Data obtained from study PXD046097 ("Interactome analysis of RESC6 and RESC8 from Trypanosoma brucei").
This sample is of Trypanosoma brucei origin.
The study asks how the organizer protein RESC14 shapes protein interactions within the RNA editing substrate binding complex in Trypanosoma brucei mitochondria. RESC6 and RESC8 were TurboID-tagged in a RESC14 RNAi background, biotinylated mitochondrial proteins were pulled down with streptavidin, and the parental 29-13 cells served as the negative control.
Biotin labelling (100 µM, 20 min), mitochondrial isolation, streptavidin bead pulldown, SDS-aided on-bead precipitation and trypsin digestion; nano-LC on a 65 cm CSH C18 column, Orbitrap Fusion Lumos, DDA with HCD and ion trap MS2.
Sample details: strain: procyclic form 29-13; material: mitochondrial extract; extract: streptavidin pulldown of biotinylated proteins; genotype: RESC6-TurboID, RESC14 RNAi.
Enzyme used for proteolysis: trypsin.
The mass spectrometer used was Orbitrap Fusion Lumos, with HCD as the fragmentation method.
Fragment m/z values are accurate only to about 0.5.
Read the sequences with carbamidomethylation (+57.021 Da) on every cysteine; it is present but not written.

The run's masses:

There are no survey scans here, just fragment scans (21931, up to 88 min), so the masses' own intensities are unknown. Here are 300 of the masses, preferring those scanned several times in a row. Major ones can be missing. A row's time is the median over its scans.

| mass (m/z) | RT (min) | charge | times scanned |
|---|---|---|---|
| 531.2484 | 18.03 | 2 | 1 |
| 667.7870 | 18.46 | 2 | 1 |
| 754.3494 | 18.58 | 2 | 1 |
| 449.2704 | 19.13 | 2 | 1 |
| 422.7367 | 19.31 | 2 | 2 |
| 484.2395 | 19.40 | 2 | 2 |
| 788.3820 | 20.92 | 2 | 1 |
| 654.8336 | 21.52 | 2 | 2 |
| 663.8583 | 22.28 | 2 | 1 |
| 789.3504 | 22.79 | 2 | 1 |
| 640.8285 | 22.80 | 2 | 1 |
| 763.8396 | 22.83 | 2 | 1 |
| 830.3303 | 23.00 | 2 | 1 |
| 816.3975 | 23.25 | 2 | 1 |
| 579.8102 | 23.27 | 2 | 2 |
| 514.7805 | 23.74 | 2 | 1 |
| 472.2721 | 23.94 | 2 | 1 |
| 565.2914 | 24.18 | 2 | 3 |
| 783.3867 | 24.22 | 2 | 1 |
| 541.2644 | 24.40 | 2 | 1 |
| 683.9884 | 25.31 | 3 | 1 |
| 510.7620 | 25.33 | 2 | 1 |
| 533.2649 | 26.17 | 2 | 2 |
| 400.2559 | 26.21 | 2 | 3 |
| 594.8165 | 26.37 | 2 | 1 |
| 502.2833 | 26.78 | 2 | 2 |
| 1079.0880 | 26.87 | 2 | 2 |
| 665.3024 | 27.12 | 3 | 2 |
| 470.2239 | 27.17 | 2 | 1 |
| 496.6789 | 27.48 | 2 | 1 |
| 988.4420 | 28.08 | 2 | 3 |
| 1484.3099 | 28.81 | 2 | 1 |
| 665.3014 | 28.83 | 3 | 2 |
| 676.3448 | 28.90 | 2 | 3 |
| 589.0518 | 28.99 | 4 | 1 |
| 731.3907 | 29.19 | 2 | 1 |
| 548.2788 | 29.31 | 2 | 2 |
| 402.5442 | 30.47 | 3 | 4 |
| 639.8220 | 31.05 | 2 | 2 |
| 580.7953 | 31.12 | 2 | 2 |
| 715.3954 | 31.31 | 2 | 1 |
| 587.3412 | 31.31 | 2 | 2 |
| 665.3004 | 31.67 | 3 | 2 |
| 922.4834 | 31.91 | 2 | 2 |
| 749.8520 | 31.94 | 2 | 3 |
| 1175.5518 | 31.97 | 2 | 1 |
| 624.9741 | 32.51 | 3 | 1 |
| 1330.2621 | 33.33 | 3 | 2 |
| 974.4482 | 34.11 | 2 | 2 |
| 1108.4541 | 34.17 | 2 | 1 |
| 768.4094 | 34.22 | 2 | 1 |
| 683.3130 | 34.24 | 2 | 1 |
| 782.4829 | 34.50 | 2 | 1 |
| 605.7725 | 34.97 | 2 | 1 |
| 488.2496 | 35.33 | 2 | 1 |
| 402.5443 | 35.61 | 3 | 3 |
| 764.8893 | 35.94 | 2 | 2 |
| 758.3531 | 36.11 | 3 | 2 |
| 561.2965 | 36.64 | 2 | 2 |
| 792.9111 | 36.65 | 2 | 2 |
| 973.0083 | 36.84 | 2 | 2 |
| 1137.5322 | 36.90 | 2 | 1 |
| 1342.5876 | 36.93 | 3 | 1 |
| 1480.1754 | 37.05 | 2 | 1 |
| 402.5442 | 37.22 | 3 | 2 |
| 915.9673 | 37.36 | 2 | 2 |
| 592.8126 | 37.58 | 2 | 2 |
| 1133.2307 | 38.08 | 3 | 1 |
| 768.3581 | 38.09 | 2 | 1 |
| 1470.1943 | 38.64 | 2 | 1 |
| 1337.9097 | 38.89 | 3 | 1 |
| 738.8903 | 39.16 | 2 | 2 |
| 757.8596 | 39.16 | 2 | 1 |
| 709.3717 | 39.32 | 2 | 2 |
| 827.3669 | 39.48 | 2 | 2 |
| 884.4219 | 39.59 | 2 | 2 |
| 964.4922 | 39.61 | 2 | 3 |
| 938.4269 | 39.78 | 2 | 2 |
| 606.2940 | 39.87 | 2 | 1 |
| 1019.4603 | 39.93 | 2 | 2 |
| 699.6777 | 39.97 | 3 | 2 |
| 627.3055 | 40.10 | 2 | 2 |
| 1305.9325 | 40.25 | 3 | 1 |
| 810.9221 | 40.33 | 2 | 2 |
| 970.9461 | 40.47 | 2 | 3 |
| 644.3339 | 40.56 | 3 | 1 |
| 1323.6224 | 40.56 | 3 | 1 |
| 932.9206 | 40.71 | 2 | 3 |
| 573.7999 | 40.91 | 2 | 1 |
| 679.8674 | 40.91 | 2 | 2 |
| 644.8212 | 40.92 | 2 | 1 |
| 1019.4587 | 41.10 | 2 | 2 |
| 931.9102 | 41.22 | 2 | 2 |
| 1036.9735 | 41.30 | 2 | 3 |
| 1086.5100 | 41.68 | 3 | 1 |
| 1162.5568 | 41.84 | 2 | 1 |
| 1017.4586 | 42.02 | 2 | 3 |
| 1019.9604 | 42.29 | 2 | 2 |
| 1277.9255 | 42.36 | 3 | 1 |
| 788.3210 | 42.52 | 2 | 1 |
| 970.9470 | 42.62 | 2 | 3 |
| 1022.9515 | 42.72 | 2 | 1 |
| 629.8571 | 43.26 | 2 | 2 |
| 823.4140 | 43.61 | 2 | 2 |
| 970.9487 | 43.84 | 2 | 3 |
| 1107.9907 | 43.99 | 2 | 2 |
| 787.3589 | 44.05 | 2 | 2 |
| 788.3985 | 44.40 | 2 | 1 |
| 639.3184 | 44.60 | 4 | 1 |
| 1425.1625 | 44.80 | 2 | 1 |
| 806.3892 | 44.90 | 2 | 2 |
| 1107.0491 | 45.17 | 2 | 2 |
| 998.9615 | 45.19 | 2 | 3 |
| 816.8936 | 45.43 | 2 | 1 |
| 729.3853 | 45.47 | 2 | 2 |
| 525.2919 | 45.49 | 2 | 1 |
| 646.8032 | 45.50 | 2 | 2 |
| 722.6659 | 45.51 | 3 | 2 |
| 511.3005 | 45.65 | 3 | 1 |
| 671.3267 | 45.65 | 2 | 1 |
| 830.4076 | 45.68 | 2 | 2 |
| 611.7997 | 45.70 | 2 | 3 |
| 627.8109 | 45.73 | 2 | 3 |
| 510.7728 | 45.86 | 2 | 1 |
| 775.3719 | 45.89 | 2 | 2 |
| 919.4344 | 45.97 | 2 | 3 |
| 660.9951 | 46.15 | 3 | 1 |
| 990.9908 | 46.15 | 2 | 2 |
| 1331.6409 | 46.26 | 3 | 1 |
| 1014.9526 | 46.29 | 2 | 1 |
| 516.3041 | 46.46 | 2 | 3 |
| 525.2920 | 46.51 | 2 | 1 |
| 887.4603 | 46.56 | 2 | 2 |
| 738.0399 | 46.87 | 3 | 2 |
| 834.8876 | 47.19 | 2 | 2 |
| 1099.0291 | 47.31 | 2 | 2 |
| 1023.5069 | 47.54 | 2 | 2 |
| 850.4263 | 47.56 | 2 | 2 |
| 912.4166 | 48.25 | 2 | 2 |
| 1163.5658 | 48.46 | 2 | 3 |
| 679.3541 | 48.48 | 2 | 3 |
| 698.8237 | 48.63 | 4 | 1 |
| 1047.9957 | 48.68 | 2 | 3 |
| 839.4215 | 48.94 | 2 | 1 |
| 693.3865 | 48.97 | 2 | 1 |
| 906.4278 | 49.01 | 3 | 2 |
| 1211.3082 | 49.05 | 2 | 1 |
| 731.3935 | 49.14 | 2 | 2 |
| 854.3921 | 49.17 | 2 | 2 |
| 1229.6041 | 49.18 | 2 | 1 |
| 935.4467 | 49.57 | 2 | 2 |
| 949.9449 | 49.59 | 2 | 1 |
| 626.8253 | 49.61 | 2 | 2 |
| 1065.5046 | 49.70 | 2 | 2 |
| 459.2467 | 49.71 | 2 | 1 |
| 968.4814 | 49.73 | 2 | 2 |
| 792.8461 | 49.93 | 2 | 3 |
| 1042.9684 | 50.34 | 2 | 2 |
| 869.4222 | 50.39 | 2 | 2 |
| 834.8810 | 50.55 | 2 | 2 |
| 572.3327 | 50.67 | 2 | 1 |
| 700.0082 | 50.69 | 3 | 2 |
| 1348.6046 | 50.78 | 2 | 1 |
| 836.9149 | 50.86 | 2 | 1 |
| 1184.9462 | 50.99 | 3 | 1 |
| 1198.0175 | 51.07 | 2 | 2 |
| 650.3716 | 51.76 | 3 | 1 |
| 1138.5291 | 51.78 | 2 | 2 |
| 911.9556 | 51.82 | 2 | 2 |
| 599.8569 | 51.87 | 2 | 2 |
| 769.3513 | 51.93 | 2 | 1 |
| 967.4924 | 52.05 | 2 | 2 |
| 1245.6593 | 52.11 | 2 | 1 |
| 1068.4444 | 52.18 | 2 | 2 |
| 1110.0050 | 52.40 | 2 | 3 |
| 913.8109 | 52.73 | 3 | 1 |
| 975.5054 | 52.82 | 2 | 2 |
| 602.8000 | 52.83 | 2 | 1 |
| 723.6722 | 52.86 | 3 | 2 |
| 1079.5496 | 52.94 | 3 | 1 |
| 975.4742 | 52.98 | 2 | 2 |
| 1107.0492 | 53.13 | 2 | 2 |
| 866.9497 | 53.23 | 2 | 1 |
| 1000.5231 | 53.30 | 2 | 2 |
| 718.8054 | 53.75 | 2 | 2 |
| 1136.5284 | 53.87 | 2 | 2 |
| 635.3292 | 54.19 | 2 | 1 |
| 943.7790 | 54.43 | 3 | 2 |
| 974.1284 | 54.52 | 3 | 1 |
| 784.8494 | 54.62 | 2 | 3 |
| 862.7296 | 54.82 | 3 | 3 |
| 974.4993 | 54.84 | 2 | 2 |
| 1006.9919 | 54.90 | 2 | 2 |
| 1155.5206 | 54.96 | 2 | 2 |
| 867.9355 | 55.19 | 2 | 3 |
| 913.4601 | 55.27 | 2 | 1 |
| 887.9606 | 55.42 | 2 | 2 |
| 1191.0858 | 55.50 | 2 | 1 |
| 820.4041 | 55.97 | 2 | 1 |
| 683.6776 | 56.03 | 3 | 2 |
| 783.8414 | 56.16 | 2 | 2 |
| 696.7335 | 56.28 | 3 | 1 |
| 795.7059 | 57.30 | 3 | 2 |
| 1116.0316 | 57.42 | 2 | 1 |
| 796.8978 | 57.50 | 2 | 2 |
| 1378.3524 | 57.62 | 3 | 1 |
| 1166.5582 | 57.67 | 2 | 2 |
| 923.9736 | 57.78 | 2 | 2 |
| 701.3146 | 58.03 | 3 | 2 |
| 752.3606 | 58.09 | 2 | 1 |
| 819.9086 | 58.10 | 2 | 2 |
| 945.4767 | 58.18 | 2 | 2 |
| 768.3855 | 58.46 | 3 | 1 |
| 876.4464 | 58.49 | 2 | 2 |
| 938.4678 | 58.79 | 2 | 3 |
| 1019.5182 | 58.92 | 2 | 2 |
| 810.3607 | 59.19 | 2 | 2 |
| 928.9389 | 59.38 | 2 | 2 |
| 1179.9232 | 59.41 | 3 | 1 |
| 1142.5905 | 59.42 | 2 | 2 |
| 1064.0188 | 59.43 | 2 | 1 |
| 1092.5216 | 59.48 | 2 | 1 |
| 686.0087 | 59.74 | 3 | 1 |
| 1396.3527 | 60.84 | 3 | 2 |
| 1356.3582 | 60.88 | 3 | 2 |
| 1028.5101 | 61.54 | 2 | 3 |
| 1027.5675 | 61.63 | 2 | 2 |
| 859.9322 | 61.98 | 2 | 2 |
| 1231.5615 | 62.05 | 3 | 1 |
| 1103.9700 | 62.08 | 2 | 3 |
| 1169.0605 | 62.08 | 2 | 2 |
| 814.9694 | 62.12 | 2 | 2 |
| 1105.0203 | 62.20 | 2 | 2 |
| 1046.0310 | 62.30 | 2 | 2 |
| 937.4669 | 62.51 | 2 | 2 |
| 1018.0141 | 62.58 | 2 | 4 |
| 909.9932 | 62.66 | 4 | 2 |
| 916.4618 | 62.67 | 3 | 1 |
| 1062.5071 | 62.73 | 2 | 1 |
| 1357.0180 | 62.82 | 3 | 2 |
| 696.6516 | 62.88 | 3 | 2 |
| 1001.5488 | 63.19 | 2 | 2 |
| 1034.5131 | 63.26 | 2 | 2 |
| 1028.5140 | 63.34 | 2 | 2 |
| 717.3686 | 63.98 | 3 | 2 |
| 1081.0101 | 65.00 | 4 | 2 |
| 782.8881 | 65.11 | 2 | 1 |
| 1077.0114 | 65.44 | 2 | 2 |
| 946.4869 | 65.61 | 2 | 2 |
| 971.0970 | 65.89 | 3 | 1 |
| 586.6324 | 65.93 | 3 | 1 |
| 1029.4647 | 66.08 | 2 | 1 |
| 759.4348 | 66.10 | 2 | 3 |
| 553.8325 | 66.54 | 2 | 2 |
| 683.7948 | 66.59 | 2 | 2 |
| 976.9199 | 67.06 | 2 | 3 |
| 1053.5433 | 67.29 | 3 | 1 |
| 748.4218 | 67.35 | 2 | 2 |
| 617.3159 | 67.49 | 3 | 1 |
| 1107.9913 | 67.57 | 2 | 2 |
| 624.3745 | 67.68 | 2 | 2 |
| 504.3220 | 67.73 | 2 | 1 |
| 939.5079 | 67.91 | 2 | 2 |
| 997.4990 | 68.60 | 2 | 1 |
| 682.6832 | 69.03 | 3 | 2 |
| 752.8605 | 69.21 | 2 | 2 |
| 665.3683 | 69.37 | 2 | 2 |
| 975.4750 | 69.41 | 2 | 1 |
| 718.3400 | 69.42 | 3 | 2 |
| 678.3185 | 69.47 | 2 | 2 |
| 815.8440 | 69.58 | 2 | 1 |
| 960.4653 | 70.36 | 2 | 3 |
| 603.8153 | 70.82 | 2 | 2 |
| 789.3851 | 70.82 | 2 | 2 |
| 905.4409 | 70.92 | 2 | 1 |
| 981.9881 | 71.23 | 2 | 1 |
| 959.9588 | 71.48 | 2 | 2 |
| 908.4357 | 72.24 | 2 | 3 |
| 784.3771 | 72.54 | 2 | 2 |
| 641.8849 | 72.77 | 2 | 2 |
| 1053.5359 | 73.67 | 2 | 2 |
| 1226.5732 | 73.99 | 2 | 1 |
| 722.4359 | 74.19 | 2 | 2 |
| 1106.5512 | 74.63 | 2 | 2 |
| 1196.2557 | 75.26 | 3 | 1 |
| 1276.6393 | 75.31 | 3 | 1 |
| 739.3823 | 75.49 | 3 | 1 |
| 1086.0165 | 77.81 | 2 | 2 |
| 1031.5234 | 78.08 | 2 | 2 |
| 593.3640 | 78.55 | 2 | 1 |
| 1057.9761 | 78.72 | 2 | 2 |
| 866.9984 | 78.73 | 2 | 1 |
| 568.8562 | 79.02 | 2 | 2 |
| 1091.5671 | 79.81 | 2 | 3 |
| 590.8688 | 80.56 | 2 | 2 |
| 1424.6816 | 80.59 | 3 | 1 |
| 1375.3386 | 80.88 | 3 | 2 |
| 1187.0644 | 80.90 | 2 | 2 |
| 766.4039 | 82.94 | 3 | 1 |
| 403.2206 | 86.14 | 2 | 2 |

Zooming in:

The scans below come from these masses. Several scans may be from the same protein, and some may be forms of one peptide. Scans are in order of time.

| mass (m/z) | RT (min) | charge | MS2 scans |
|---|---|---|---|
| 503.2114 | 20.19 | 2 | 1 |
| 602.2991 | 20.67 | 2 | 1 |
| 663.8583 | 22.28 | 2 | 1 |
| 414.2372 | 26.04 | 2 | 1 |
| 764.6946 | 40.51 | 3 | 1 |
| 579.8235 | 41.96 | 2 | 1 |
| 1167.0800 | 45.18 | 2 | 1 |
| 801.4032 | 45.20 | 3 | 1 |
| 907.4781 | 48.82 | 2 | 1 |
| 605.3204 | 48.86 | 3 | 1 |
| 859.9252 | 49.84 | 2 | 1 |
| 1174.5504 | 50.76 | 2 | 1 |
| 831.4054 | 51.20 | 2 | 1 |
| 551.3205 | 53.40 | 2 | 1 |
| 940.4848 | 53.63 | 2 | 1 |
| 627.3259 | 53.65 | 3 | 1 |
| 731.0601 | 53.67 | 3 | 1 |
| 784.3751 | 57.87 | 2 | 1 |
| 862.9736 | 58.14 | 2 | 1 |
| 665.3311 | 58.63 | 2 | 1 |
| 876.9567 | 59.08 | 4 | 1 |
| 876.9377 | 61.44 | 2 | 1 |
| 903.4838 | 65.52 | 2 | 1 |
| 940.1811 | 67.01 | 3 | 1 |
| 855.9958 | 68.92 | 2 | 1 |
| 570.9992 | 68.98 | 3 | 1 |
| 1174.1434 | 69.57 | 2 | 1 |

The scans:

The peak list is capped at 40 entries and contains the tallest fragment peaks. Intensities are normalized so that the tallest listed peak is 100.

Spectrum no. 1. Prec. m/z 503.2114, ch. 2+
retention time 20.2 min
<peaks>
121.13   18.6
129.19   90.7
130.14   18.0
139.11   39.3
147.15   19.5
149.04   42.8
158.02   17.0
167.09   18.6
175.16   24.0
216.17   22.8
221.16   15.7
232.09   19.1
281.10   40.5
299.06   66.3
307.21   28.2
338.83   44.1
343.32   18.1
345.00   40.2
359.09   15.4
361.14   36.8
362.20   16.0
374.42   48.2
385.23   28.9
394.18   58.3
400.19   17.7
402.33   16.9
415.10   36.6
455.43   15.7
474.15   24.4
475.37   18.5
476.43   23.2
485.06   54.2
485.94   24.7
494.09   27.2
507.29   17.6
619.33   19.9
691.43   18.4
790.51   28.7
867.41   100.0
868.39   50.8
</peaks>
Proposed sequence: unassigned

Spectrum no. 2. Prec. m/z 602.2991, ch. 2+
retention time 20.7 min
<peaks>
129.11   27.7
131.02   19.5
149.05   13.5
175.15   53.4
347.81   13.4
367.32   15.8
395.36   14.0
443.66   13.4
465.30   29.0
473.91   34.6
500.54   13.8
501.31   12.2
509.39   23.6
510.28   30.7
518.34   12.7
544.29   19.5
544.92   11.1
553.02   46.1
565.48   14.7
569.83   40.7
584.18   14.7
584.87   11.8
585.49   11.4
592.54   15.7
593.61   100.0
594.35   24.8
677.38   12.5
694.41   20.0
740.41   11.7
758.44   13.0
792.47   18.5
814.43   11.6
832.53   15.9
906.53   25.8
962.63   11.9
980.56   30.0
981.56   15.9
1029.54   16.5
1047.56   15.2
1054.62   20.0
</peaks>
Proposed sequence: VSAHDESFRR
ID confidence: 95%
From: GTP-binding protein, putative (Tb09.211.0810, Q38E75)
Fragment matches:
  175.15 y1
  347.81 y5++
  367.32 a4
  395.36 b4
  473.91 y7++
  509.39 y8++
  510.28 b5
  553.02 y9++
  565.48 y4
  593.61 precursor-H2O++
  677.38 y5-NH3
  694.41 y5
  1029.54 b9

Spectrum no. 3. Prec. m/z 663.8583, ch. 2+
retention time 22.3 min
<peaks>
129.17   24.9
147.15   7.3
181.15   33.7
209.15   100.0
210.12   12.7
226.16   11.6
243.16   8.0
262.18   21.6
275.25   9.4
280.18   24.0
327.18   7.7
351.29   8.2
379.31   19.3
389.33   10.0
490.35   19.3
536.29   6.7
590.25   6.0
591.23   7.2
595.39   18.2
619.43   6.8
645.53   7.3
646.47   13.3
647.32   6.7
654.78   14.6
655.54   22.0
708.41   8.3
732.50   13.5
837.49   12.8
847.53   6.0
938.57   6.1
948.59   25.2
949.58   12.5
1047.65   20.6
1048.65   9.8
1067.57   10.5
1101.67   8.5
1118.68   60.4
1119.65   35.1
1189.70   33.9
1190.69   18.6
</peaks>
Proposed sequence: HAAVTDLETNKK
ID confidence: 99%
From: 2-oxoglutarate dehydrogenase subunit, putative (Tb11.47.0004, Q387A7)
Fragment matches:
  129.17 y1-H2O
  147.15 y1
  181.15 a2
  209.15 b2
  262.18 b3-H2O
  275.25 y2
  280.18 b3
  351.29 a4
  379.31 b4
  389.33 y3
  490.35 y4
  595.39 b6
  619.43 y5
  654.78 precursor-H2O++
  708.41 b7
  732.50 y6
  837.49 b8
  847.53 y7
  938.57 b9
  948.59 y8
  949.58 y8 13C
  1047.65 y9
  1048.65 y9 13C
  1101.67 y10-NH3
  1118.68 y10
  1119.65 y10 13C
  1189.70 y11
  1190.69 y11 13C

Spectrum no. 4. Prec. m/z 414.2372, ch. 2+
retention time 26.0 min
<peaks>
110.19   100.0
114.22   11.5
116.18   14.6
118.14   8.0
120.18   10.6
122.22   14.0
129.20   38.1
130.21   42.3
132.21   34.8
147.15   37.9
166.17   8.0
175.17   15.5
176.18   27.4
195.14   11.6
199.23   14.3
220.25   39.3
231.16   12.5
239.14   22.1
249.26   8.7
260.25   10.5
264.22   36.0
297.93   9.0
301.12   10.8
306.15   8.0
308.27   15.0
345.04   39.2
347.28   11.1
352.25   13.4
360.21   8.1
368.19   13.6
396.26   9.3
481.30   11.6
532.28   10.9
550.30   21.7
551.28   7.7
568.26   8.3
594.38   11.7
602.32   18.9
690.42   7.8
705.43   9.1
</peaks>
Proposed sequence: HTEISLK
ID confidence: 99%
From: Uncharacterized protein (Tb03.1J15.780, Q57XV1)
Fragment matches:
  129.20 y1-H2O
  147.15 y1
  239.14 b2
  260.25 y2
  347.28 y3
  368.19 b3
  481.30 b4
  550.30 b5-H2O
  568.26 b5
  690.42 y6

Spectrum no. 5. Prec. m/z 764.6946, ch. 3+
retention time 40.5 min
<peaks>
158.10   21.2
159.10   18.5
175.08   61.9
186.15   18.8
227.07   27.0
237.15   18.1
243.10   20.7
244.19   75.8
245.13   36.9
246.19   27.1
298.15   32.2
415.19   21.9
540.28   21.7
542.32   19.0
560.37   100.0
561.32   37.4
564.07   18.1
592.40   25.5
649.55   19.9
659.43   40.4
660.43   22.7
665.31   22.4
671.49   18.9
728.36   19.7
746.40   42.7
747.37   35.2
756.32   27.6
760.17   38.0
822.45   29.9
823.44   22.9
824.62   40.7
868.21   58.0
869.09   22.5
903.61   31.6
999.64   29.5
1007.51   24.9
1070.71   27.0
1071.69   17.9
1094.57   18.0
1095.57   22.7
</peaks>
Proposed sequence: EDAGNASEGYDLAAEKEANLPK
ID confidence: 99%
From: 2-oxoglutarate dehydrogenase subunit, putative (Tb11.47.0004, Q387A7)
Fragment matches:
  227.07 b2-H2O or y2-NH3
  244.19 y2
  298.15 b3-H2O
  540.28 b6-H2O
  542.32 y5
  592.40 y11++
  671.49 y6
  756.32 b8-H2O
  760.17 y14++
  824.62 y15++
  868.21 y16++
  903.61 y17++
  999.64 y9
  1070.71 y10
  1071.69 y10 13C

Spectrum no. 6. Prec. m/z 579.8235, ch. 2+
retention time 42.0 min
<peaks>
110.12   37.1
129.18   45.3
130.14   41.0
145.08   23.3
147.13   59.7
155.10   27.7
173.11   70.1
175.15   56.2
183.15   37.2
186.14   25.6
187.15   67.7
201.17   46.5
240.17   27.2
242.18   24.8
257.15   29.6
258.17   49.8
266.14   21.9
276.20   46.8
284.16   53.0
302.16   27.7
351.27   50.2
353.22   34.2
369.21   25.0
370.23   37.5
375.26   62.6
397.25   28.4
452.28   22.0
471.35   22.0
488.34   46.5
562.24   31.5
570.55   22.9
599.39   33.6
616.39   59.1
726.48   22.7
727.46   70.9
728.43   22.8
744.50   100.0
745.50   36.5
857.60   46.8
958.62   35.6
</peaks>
Proposed sequence: EATLQQIVEK
ID confidence: 99%
From: 2-oxoglutarate dehydrogenase subunit, putative (Tb11.47.0004, Q387A7)
Fragment matches:
  129.18 y1-H2O
  147.13 y1
  173.11 a2
  183.15 b2-H2O
  201.17 b2
  276.20 y2
  284.16 b3-H2O
  302.16 b3
  375.26 y3
  397.25 b4-H2O
  471.35 y4-NH3
  488.34 y4
  616.39 y5
  726.48 y6-H2O
  744.50 y6
  745.50 y6 13C
  857.60 y7
  958.62 y8

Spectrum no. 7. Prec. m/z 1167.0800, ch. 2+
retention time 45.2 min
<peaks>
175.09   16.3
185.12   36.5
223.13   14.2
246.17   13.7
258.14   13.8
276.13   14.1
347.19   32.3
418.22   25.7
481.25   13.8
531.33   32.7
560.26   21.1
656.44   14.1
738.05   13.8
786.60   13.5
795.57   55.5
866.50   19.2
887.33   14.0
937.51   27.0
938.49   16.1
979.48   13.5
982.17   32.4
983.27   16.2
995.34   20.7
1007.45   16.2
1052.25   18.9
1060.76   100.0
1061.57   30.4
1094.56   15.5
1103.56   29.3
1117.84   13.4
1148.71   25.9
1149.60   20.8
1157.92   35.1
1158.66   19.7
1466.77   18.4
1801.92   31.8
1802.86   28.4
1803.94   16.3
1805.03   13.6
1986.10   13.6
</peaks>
Proposed sequence: VIPNLREDAGNASEGYDLAAEK picked at isotope +1
ID confidence: 90%
From: 2-oxoglutarate dehydrogenase subunit, putative (Tb11.47.0004, Q387A7)
Fragment matches:
  185.12 a2
  258.14 y2-H2O
  276.13 y2
  347.19 y3
  418.22 y4
  531.33 y5
  866.50 y8
  937.51 b8
  938.49 b8 13C
  995.34 y9
  1060.76 y20++
  1157.92 precursor-H2O++
  1466.77 b14
  1801.92 b17
  1802.86 b17 13C
  1986.10 b19

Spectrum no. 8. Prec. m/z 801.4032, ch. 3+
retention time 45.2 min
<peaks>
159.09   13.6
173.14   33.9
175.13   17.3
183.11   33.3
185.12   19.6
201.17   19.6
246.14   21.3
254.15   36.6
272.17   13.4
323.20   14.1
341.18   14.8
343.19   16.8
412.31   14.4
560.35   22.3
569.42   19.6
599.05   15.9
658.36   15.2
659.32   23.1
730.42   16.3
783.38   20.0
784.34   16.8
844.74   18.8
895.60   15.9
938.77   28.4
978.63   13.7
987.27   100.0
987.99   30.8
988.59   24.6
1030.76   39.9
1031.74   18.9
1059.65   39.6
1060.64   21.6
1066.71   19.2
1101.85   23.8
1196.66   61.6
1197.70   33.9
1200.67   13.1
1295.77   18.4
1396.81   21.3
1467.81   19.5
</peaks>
Proposed sequence: VTAASPSTGYATVHAEEEAEIIR
ID confidence: 99%
From: 2-oxoglutarate dehydrogenase subunit, putative (Tb11.47.0004, Q387A7)
Fragment matches:
  173.14 a2
  175.13 y1
  183.11 b2-H2O
  201.17 b2
  254.15 b3-H2O
  272.17 b3
  343.19 b4
  412.31 b5-H2O
  599.05 y10++
  658.36 y18+++
  730.42 y6
  844.74 y15++
  938.77 y17++
  987.27 y18++
  988.59 y8
  1030.76 y19++
  1059.65 y9
  1060.64 y9 13C
  1101.85 y21++
  1196.66 y10
  1197.70 y10 13C
  1295.77 y11
  1396.81 y12
  1467.81 y13

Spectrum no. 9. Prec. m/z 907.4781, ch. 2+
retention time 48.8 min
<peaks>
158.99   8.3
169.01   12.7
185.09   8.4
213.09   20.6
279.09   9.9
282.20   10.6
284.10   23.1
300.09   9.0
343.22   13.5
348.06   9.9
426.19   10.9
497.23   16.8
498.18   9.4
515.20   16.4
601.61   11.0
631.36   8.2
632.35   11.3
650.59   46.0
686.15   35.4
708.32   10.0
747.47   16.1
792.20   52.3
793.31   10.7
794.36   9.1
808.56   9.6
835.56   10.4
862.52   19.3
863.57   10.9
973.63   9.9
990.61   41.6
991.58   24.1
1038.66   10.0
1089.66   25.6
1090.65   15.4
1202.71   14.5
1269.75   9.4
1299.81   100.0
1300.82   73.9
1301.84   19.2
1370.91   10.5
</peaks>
Proposed sequence: SGSPDAPLVQDFTRPVK
ID confidence: 99%
From: 2-oxoglutarate dehydrogenase subunit, putative (Tb11.47.0004, Q387A7)
Fragment matches:
  343.22 y3
  426.19 b5-H2O
  497.23 b6-H2O
  515.20 b6
  650.59 y11++
  686.15 y12++
  747.47 y6
  792.20 y14++
  835.56 y15++
  862.52 y7
  863.57 y7 13C
  973.63 y8-NH3
  990.61 y8
  991.58 y8 13C
  1089.66 y9
  1090.65 y9 13C
  1202.71 y10
  1299.81 y11
  1300.82 y11 13C
  1370.91 y12

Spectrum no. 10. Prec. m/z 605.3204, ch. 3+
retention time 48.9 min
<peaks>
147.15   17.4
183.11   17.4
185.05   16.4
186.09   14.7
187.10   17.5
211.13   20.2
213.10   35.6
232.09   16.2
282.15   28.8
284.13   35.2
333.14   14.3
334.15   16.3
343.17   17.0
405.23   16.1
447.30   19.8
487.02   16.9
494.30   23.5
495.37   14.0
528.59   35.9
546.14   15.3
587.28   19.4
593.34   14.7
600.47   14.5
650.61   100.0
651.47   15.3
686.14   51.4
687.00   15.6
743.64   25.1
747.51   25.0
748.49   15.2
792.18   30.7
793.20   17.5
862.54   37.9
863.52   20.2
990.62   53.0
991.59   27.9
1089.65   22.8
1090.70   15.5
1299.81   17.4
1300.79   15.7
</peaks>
The same neutral mass as scan 9, in a different charge state and at about the same time. The peaks in common include that scan's y6, y7, y8, y9, y11, y11++, y12++ and y14++.
Proposed sequence: SGSPDAPLVQDFTRPVK
ID confidence: 99%
From: 2-oxoglutarate dehydrogenase subunit, putative (Tb11.47.0004, Q387A7)
Fragment matches:
  147.15 y1
  232.09 b3
  343.17 y3
  487.02 y8-H2O++
  528.59 y14+++
  600.47 y5
  650.61 y11++
  686.14 y12++
  743.64 y13++
  747.51 y6
  748.49 y6 13C
  792.18 y14++
  862.54 y7
  863.52 y7 13C
  990.62 y8
  991.59 y8 13C
  1089.65 y9
  1090.70 y9 13C
  1299.81 y11
  1300.79 y11 13C

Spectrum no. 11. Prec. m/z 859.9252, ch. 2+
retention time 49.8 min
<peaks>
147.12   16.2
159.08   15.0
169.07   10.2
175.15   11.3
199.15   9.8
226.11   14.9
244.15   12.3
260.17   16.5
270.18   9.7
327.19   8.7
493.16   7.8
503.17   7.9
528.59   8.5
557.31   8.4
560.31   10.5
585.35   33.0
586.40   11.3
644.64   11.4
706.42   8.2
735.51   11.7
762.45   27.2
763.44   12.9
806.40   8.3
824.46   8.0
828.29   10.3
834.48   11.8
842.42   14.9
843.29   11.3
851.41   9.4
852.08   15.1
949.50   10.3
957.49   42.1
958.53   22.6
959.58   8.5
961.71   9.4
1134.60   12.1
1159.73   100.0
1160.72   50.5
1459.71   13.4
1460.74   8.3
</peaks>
Proposed sequence: TREVVPCDPFEELK
ID confidence: 90%
From: Uncharacterized protein (Tb09.160.0410, Q38G00)
Fragment matches:
  147.12 y1
  260.17 y2
  557.31 a5
  585.35 b5
  586.40 b5 13C
  762.45 y6
  763.44 y6 13C
  824.46 b7-H2O
  842.42 b7
  957.49 b8
  958.53 b8 13C
  1134.60 y9
  1459.71 b12
  1460.74 b12 13C

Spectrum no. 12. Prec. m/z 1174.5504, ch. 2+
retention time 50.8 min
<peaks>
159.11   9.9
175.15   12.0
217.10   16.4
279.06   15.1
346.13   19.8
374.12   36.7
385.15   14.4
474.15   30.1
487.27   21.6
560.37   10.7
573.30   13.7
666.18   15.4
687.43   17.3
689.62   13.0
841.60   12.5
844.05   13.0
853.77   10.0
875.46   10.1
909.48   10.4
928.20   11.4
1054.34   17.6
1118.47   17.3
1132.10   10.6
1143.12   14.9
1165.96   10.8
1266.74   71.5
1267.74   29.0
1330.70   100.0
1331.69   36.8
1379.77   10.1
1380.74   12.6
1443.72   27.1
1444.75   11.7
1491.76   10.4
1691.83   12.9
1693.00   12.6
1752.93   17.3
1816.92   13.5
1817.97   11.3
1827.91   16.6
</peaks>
Proposed sequence: SVSEEPFELPDGNVM[+15.9949]QVGNQR
ID confidence: 90%
From: Actin B (P12433)
Fragment matches:
  159.11 a2
  175.15 y1
  385.15 b4-H2O
  474.15 y4
  573.30 y5
  666.18 y12++
  1118.47 y10
  1330.70 y12
  1331.69 y12 13C
  1443.72 y13
  1444.75 y13 13C
  1816.92 y16
  1817.97 y16 13C

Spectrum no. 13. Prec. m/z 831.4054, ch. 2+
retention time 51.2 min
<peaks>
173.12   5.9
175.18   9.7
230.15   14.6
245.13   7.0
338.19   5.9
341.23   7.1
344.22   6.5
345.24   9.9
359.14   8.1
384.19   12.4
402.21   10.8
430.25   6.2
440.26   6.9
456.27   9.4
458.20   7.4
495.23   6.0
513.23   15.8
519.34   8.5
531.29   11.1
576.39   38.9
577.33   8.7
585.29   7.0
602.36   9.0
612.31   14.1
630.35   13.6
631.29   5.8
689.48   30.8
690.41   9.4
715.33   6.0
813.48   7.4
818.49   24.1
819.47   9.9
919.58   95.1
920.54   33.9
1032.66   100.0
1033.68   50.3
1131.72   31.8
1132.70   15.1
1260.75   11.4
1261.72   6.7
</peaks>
Proposed sequence: GDGGDEVITELGSSGLR
ID confidence: 99%
From: Uncharacterized protein (Tb09.160.0410, Q38G00)
Fragment matches:
  173.12 b2
  175.18 y1
  230.15 b3
  345.24 y3
  384.19 b5-H2O
  402.21 b5
  513.23 b6-H2O
  519.34 y5
  531.29 b6
  576.39 y6
  577.33 y6 13C
  602.36 a7
  612.31 b7-H2O
  630.35 b7
  631.29 b7 13C
  689.48 y7
  690.41 y7 13C
  715.33 a8
  818.49 y8
  819.47 y8 13C
  919.58 y9
  920.54 y9 13C
  1032.66 y10
  1033.68 y10 13C
  1131.72 y11
  1132.70 y11 13C
  1260.75 y12
  1261.72 y12 13C

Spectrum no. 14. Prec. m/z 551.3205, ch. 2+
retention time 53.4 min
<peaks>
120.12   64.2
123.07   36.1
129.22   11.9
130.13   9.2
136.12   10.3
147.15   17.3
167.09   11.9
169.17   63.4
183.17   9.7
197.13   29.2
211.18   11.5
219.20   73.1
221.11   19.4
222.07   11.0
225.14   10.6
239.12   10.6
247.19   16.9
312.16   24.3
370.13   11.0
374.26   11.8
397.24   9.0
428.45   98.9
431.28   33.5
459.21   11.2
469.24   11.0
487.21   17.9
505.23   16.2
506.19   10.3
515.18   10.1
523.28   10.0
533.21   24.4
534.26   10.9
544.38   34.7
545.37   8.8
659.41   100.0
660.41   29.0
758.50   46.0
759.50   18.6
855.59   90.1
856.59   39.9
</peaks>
Proposed sequence: VFPVDIGGGLK
ID confidence: 99%
From: 2-oxoglutarate dehydrogenase subunit, putative (Tb11.47.0004, Q387A7)
Fragment matches:
  120.12 immonium F
  129.22 y1-H2O
  147.15 y1
  219.20 a2
  247.19 b2
  374.26 y4
  428.45 y9++
  431.28 y5
  544.38 y6
  545.37 y6 13C
  659.41 y7
  660.41 y7 13C
  758.50 y8
  759.50 y8 13C
  855.59 y9
  856.59 y9 13C

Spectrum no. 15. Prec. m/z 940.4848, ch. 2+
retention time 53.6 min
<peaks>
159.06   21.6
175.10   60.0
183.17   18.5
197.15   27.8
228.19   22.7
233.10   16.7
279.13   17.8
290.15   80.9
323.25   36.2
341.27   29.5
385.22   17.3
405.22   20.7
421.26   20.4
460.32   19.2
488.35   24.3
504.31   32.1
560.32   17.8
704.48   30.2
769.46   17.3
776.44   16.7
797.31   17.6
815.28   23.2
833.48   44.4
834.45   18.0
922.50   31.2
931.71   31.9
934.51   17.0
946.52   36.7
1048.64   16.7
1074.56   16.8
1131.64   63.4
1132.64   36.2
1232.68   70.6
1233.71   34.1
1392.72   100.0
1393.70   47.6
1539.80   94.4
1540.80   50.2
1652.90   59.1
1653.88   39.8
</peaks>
Proposed sequence: KVLFCTGQIESIVDDR
ID confidence: 99%
From: 2-oxoglutarate dehydrogenase subunit, putative (Tb11.47.0004, Q387A7)
Fragment matches:
  175.10 y1
  228.19 b2
  290.15 y2
  323.25 b3-H2O
  341.27 b3
  405.22 y3
  460.32 a4
  488.35 b4
  504.31 y4
  704.48 y6
  833.48 y7
  834.45 y7 13C
  931.71 precursor-H2O++
  934.51 b8
  946.52 y8
  1074.56 y9
  1131.64 y10
  1132.64 y10 13C
  1232.68 y11
  1233.71 y11 13C
  1392.72 y12
  1393.70 y12 13C
  1539.80 y13
  1540.80 y13 13C
  1652.90 y14
  1653.88 y14 13C

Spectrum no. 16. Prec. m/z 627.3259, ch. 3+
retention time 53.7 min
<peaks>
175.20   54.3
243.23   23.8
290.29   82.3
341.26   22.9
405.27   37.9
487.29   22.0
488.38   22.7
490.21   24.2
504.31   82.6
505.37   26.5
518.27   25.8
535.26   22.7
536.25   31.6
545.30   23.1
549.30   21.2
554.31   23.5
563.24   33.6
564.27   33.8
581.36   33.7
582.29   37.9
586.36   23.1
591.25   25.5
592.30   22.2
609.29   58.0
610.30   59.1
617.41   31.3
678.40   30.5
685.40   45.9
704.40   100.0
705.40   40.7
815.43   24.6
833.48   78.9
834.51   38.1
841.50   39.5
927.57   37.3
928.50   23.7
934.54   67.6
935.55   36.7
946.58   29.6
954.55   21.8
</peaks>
Same neutral mass as scan 15, at another charge and at about the same time. The peaks in common include scan 15's b8, y1, y2, y3, y4, y6, y7 and y8.
Proposed sequence: KVLFCTGQIESIVDDR
ID confidence: 99%
From: 2-oxoglutarate dehydrogenase subunit, putative (Tb11.47.0004, Q387A7)
Fragment matches:
  175.20 y1
  290.29 y2
  341.26 b3
  405.27 y3
  487.29 y4-NH3
  488.38 b4
  504.31 y4
  505.37 y4 13C
  617.41 y5
  704.40 y6
  705.40 y6 13C
  815.43 y7-H2O
  833.48 y7
  834.51 y7 13C
  934.54 b8
  935.55 b8 13C
  946.58 y8

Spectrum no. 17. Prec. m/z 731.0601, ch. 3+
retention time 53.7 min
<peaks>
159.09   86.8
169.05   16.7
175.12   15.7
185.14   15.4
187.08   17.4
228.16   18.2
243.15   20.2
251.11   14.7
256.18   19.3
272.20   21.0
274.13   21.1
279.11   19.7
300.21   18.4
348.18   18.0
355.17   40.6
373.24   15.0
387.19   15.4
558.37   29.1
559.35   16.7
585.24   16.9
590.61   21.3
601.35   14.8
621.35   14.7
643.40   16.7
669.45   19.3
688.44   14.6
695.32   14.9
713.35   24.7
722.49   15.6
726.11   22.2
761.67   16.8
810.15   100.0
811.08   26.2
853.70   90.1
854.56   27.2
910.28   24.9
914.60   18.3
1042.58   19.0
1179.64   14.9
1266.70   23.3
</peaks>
Proposed sequence: VSWLSPALASHQQLDAGIAAR
ID confidence: 99%
From: Uncharacterized protein (Tb03.1J15.780, Q57XV1)
Fragment matches:
  159.09 immonium W
  169.05 b2-H2O
  175.12 y1
  187.08 b2
  228.16 y2-H2O
  300.21 y3-NH3
  355.17 b3-H2O
  373.24 b3
  558.37 y6
  590.61 y11++
  669.45 y13++
  726.11 y14++
  761.67 y15++
  810.15 y16++
  853.70 y17++
  910.28 y18++
  914.60 y9
  1042.58 y10
  1179.64 y11
  1266.70 y12

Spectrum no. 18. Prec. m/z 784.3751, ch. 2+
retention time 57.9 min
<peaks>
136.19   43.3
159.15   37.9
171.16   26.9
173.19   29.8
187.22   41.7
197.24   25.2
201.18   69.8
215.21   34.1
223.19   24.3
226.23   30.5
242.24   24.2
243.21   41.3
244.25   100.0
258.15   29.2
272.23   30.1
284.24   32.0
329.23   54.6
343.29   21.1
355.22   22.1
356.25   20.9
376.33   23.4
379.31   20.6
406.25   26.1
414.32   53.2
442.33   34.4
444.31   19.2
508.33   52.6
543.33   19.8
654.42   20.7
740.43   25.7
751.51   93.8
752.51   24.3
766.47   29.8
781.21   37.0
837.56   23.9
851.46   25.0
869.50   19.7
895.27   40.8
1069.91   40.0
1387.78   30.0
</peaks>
Proposed sequence: none found

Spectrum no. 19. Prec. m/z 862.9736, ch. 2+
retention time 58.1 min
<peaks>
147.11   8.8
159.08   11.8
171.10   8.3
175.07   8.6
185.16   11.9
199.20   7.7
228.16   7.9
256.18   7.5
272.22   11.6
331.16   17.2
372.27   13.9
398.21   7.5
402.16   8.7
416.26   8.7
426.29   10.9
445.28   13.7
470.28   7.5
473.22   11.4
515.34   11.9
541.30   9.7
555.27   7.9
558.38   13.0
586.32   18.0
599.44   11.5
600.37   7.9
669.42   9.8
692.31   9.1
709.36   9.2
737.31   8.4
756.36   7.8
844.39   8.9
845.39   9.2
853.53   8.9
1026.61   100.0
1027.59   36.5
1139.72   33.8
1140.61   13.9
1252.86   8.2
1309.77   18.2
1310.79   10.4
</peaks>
Proposed sequence: LAACGIIPTNDITLPR
ID confidence: 99%
From: GTP-binding protein, putative (Tb09.211.0810, Q38E75)
Fragment matches:
  175.07 y1
  185.16 b2
  228.16 a3
  256.18 b3
  272.22 y2
  398.21 b4-H2O
  416.26 b4
  445.28 a5
  473.22 b5
  558.38 a6
  586.32 b6
  599.44 y5
  1026.61 y9
  1027.59 y9 13C
  1139.72 y10
  1140.61 y10 13C
  1252.86 y11
  1309.77 y12
  1310.79 y12 13C

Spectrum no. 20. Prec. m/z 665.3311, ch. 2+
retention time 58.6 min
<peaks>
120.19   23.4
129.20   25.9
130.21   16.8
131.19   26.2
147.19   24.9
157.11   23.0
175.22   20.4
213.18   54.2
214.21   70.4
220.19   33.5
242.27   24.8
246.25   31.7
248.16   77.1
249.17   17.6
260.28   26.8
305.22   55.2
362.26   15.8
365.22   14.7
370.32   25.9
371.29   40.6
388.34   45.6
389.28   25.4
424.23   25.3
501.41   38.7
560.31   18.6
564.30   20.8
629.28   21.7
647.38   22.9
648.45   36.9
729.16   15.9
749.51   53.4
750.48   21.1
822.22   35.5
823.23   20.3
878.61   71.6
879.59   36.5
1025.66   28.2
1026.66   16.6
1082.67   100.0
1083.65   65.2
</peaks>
Proposed sequence: SCGFETFIQLK
ID confidence: 99%
From: 2-oxoglutarate dehydrogenase subunit, putative (Tb11.47.0004, Q387A7)
Fragment matches:
  120.19 immonium F
  129.20 y1-H2O
  147.19 y1
  220.19 a2
  242.27 y2-H2O
  248.16 b2
  260.28 y2
  305.22 b3
  370.32 y3-H2O
  371.29 y3-NH3
  388.34 y3
  424.23 a4
  501.41 y4
  648.45 y5
  749.51 y6
  750.48 y6 13C
  878.61 y7
  879.59 y7 13C
  1025.66 y8
  1026.66 y8 13C
  1082.67 y9
  1083.65 y9 13C

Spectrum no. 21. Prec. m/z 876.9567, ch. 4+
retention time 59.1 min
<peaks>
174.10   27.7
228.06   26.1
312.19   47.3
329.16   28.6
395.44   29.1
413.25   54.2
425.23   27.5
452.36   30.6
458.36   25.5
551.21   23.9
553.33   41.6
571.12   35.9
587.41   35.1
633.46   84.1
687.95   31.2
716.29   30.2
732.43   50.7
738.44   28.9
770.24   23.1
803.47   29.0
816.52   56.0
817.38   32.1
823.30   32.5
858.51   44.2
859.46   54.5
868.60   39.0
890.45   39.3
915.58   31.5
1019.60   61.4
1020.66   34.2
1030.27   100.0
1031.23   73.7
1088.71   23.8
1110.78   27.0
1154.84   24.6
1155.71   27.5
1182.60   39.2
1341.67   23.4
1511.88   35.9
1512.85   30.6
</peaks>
Proposed sequence: LRAPNVSSLSEMSTGTSFKPVIDTAVNDEVIAR
ID confidence: 90%
From: 2-oxoglutarate dehydrogenase subunit, putative (Tb11.47.0004, Q387A7)
Fragment matches:
  228.06 y2-H2O
  413.25 b8++
  458.36 y4
  587.41 y5
  633.46 b6-H2O
  738.44 b7
  816.52 y7
  817.38 y7 13C
  915.58 y8
  1110.78 y21++
  1154.84 b11
  1511.88 y14
  1512.85 y14 13C

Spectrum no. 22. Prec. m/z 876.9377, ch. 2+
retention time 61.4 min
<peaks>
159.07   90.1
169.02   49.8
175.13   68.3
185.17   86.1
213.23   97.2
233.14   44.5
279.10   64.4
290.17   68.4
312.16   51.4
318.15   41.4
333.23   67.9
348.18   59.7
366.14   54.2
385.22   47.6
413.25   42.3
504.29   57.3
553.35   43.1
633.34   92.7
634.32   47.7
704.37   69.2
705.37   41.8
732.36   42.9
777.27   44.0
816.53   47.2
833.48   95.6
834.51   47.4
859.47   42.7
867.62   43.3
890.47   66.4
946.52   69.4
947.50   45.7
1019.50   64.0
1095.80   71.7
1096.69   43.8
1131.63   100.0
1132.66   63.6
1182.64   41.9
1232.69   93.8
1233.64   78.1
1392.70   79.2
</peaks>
Proposed sequence: VLFCTGQIESIVDDR picked at isotope +1
ID confidence: 99%
From: 2-oxoglutarate dehydrogenase subunit, putative (Tb11.47.0004, Q387A7)
Fragment matches:
  175.13 y1
  185.17 a2
  213.23 b2
  290.17 y2
  504.29 y4
  704.37 y6
  833.48 y7
  834.51 y7 13C
  867.62 precursor-H2O++
  946.52 y8
  947.50 y8 13C
  1131.63 y10
  1132.66 y10 13C
  1232.69 y11
  1233.64 y11 13C
  1392.70 y12

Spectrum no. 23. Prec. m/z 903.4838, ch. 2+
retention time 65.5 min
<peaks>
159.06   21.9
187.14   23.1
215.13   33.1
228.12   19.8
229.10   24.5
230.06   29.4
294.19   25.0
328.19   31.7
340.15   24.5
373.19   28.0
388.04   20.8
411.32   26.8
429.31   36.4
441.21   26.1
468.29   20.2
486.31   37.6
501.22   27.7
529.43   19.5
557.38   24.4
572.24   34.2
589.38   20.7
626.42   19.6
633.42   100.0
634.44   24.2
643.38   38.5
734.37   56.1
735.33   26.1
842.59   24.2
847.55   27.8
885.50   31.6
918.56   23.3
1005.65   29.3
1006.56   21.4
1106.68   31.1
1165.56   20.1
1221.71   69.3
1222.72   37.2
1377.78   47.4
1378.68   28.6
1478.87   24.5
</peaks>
Proposed sequence: VDLTGVDTSAITPEIFK
ID confidence: 99%
From: 60S ribosomal protein L6, putative (Tb10.26.0560, Q389K1)
Fragment matches:
  187.14 a2
  215.13 b2
  294.19 y2
  328.19 b3
  411.32 b4-H2O
  429.31 b4
  468.29 b5-H2O
  486.31 b5
  557.38 a6
  633.42 y5
  634.44 y5 13C
  734.37 y6
  735.33 y6 13C
  847.55 y7
  918.56 y8
  1005.65 y9
  1006.56 y9 13C
  1106.68 y10
  1221.71 y11
  1222.72 y11 13C
  1377.78 y13
  1378.68 y13 13C
  1478.87 y14

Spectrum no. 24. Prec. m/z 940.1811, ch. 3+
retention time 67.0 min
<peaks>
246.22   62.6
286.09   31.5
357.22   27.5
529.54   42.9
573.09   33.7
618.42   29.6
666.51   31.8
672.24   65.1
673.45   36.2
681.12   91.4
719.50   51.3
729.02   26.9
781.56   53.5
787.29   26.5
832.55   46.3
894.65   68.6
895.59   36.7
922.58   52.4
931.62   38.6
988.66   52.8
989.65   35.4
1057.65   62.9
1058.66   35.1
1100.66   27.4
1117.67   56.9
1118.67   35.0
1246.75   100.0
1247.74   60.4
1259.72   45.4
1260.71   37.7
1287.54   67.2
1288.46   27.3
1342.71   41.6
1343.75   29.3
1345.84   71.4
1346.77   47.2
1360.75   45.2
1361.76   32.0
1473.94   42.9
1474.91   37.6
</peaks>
Proposed sequence: SLRPLVDLYSDTLVEEGVLTKEDVK
ID confidence: 99%
From: 2-oxoglutarate dehydrogenase subunit, putative (Tb11.47.0004, Q387A7)
Fragment matches:
  246.22 y2
  357.22 b3
  529.54 b9++
  573.09 b10++
  618.42 y5
  666.51 b6
  681.12 b12++
  719.50 y6
  781.56 b7
  787.29 b14++
  832.55 y7
  894.65 b8
  895.59 b8 13C
  931.62 y8
  988.66 y9
  989.65 y9 13C
  1057.65 b9
  1058.66 b9 13C
  1100.66 y10-NH3
  1117.67 y10
  1118.67 y10 13C
  1246.75 y11
  1247.74 y11 13C
  1259.72 b11
  1260.71 b11 13C
  1287.54 b23++
  1345.84 y12
  1346.77 y12 13C
  1360.75 b12
  1361.76 b12 13C
  1473.94 b13
  1474.91 b13 13C

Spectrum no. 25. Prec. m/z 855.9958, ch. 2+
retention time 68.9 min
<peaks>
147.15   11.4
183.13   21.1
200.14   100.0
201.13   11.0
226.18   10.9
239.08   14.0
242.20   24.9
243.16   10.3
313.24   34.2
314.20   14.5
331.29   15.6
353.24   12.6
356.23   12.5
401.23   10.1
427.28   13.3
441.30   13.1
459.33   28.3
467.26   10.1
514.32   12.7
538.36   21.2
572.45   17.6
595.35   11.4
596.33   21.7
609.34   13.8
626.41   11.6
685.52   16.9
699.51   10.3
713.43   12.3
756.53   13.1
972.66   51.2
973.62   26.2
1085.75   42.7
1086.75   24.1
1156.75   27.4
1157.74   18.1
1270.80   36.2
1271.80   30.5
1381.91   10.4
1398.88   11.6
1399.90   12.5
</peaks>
Proposed sequence: AQLQNAIDTALIQAIK
ID confidence: 99%
From: 60S ribosomal protein L6, putative (Tb10.26.0560, Q389K1)
Fragment matches:
  147.15 y1
  183.13 b2-NH3
  200.14 b2
  242.20 y2-H2O
  313.24 b3
  331.29 y3
  441.30 b4
  459.33 y4
  538.36 b5-NH3
  572.45 y5
  609.34 b6-NH3
  626.41 b6
  685.52 y6
  756.53 y7
  972.66 y9
  973.62 y9 13C
  1085.75 y10
  1086.75 y10 13C
  1156.75 y11
  1157.74 y11 13C
  1270.80 y12
  1271.80 y12 13C
  1381.91 y13-NH3
  1398.88 y13
  1399.90 y13 13C

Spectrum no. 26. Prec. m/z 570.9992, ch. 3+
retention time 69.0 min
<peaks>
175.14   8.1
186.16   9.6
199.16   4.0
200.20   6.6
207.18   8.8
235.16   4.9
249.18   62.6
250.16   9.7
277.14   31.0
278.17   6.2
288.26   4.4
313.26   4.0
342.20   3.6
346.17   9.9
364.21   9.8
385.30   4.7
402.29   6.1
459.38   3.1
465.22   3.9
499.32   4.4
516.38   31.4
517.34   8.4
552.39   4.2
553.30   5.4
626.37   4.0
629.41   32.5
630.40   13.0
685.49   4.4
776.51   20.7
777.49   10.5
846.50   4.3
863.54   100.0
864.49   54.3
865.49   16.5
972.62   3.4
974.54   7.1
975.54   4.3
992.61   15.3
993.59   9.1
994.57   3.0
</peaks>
The same neutral mass as scan 25, in a different charge state and at about the same time. The peaks in common include scan 25's b2, b6, y4, y6 and y9.
Proposed sequence: AQLQNAIDTALIQAIK
ID confidence: 90%
From: 60S ribosomal protein L6, putative (Tb10.26.0560, Q389K1)
Fragment matches:
  200.20 b2
  459.38 y4
  626.37 b6
  685.49 y6
  972.62 y9

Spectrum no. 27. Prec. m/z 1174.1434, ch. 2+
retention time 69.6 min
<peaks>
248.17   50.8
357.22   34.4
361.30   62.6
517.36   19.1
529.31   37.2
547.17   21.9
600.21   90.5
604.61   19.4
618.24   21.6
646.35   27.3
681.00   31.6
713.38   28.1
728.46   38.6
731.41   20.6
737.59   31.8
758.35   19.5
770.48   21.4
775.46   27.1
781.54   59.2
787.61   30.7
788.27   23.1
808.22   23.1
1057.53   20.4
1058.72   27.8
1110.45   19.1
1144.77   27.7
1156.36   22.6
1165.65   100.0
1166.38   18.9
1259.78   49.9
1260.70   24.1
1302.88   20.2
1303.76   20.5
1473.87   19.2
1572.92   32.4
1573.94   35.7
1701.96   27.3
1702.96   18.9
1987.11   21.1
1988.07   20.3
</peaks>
Relative to scan 24, this peptide measures about 471.25 Da lighter. Shared peaks include that scan's b3, b7, b9, b11, b12++ and b13. Shifted by that mass: that scan's y6 to 248.17 (y2 here), y7 to 361.30 (y3 here), y9 to 517.36 (y5 here), y10 to 646.35 (y6 here), y11 to 775.46 (y7 here).
Proposed sequence: SLRPLVDLYSDTLVEEGVLTK
ID confidence: 99%
From: 2-oxoglutarate dehydrogenase subunit, putative (Tb11.47.0004, Q387A7)
Fragment matches:
  248.17 y2
  357.22 b3
  361.30 y3
  517.36 y5
  646.35 y6
  681.00 b12++
  737.59 b13++
  758.35 y7-NH3
  775.46 y7
  781.54 b7
  1057.53 b9
  1144.77 b10
  1259.78 b11
  1260.70 b11 13C
  1473.87 b13
  1572.92 b14
  1573.94 b14 13C
  1701.96 b15
  1702.96 b15 13C
  1987.11 b18
  1988.07 b18 13C

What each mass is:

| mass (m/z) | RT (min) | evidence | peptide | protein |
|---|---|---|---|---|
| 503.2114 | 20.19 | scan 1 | unassigned | - |
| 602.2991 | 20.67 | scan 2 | VSAHDESFRR | GTP-binding protein, putative (Q38E75) |
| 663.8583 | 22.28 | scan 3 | HAAVTDLETNKK | 2-oxoglutarate dehydrogenase subunit, putative (Q387A7) |
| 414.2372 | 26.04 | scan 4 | HTEISLK | Tb03.1J15.780 |
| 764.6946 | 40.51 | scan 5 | EDAGNASEGYDLAAEKEANLPK | 2-oxoglutarate dehydrogenase subunit, putative (Q387A7) |
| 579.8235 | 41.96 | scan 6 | EATLQQIVEK | 2-oxoglutarate dehydrogenase subunit, putative (Q387A7) |
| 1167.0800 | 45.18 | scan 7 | VIPNLREDAGNASEGYDLAAEK picked at isotope +1 | 2-oxoglutarate dehydrogenase subunit, putative (Q387A7) |
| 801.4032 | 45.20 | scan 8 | VTAASPSTGYATVHAEEEAEIIR | 2-oxoglutarate dehydrogenase subunit, putative (Q387A7) |
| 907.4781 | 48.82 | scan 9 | SGSPDAPLVQDFTRPVK | 2-oxoglutarate dehydrogenase subunit, putative (Q387A7) |
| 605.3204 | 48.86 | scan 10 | SGSPDAPLVQDFTRPVK | 2-oxoglutarate dehydrogenase subunit, putative (Q387A7) |
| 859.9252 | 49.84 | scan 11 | TREVVPCDPFEELK | Uncharacterized protein (Q38G00) |
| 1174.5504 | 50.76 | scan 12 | SVSEEPFELPDGNVM[+15.9949]QVGNQR | Actin B (P12433) |
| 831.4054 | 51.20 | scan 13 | GDGGDEVITELGSSGLR | Uncharacterized protein (Q38G00) |
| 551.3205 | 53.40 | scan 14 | VFPVDIGGGLK | 2-oxoglutarate dehydrogenase subunit, putative (Q387A7) |
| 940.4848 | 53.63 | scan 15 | KVLFCTGQIESIVDDR | 2-oxoglutarate dehydrogenase subunit, putative (Q387A7) |
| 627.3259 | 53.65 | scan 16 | KVLFCTGQIESIVDDR | 2-oxoglutarate dehydrogenase subunit, putative (Q387A7) |
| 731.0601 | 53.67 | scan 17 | VSWLSPALASHQQLDAGIAAR | Tb03.1J15.780 |
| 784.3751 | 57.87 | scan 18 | unassigned | - |
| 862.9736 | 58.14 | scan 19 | LAACGIIPTNDITLPR | GTP-binding protein, putative (Q38E75) |
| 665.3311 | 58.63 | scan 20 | SCGFETFIQLK | 2-oxoglutarate dehydrogenase subunit, putative (Q387A7) |
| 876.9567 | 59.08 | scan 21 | LRAPNVSSLSEMSTGTSFKPVIDTAVNDEVIAR | 2-oxoglutarate dehydrogenase subunit, putative (Q387A7) |
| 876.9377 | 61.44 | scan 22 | VLFCTGQIESIVDDR picked at isotope +1 | 2-oxoglutarate dehydrogenase subunit, putative (Q387A7) |
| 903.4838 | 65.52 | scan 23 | VDLTGVDTSAITPEIFK | 60S ribosomal protein L6, putative (Q389K1) |
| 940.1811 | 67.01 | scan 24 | SLRPLVDLYSDTLVEEGVLTKEDVK | 2-oxoglutarate dehydrogenase subunit, putative (Q387A7) |
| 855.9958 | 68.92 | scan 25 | AQLQNAIDTALIQAIK | 60S ribosomal protein L6, putative (Q389K1) |
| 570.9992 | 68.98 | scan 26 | AQLQNAIDTALIQAIK | 60S ribosomal protein L6, putative (Q389K1) |
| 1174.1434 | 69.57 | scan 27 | SLRPLVDLYSDTLVEEGVLTK | 2-oxoglutarate dehydrogenase subunit, putative (Q387A7) |

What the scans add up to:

- Scans 2 and 19: 2 peptides of GTP-binding protein, putative (Tb09.211.0810, Q38E75). These scans cover residues 248-263 and 434-443 of its 451 residues.
- Scans 3, 5, 6, 7, 8, 9, 10, 14, 15, 16, 20, 21, 22, 24 and 27: 13 peptides of 2-oxoglutarate dehydrogenase subunit, putative (Tb11.47.0004, Q387A7). These scans cover residues 73-89, 155-165, 174-183, 234-244, 505-529, 555-582, 667-678, 845-893 and 982-1004 of its 1008 residues.
- Scans 4 and 17: 2 peptides of Uncharacterized protein (Tb03.1J15.780, Q57XV1). These scans cover residues 20-40 and 509-515 of its 831 residues.
- Scans 11 and 13: 2 peptides of Uncharacterized protein (Tb09.160.0410, Q38G00). These scans cover residues 143-156 and 242-258 of its 308 residues.
- Scans 23, 25 and 26: 2 peptides of 60S ribosomal protein L6, putative (Tb10.26.0560, Q389K1). These scans cover residues 88-104 and 148-163 of its 192 residues.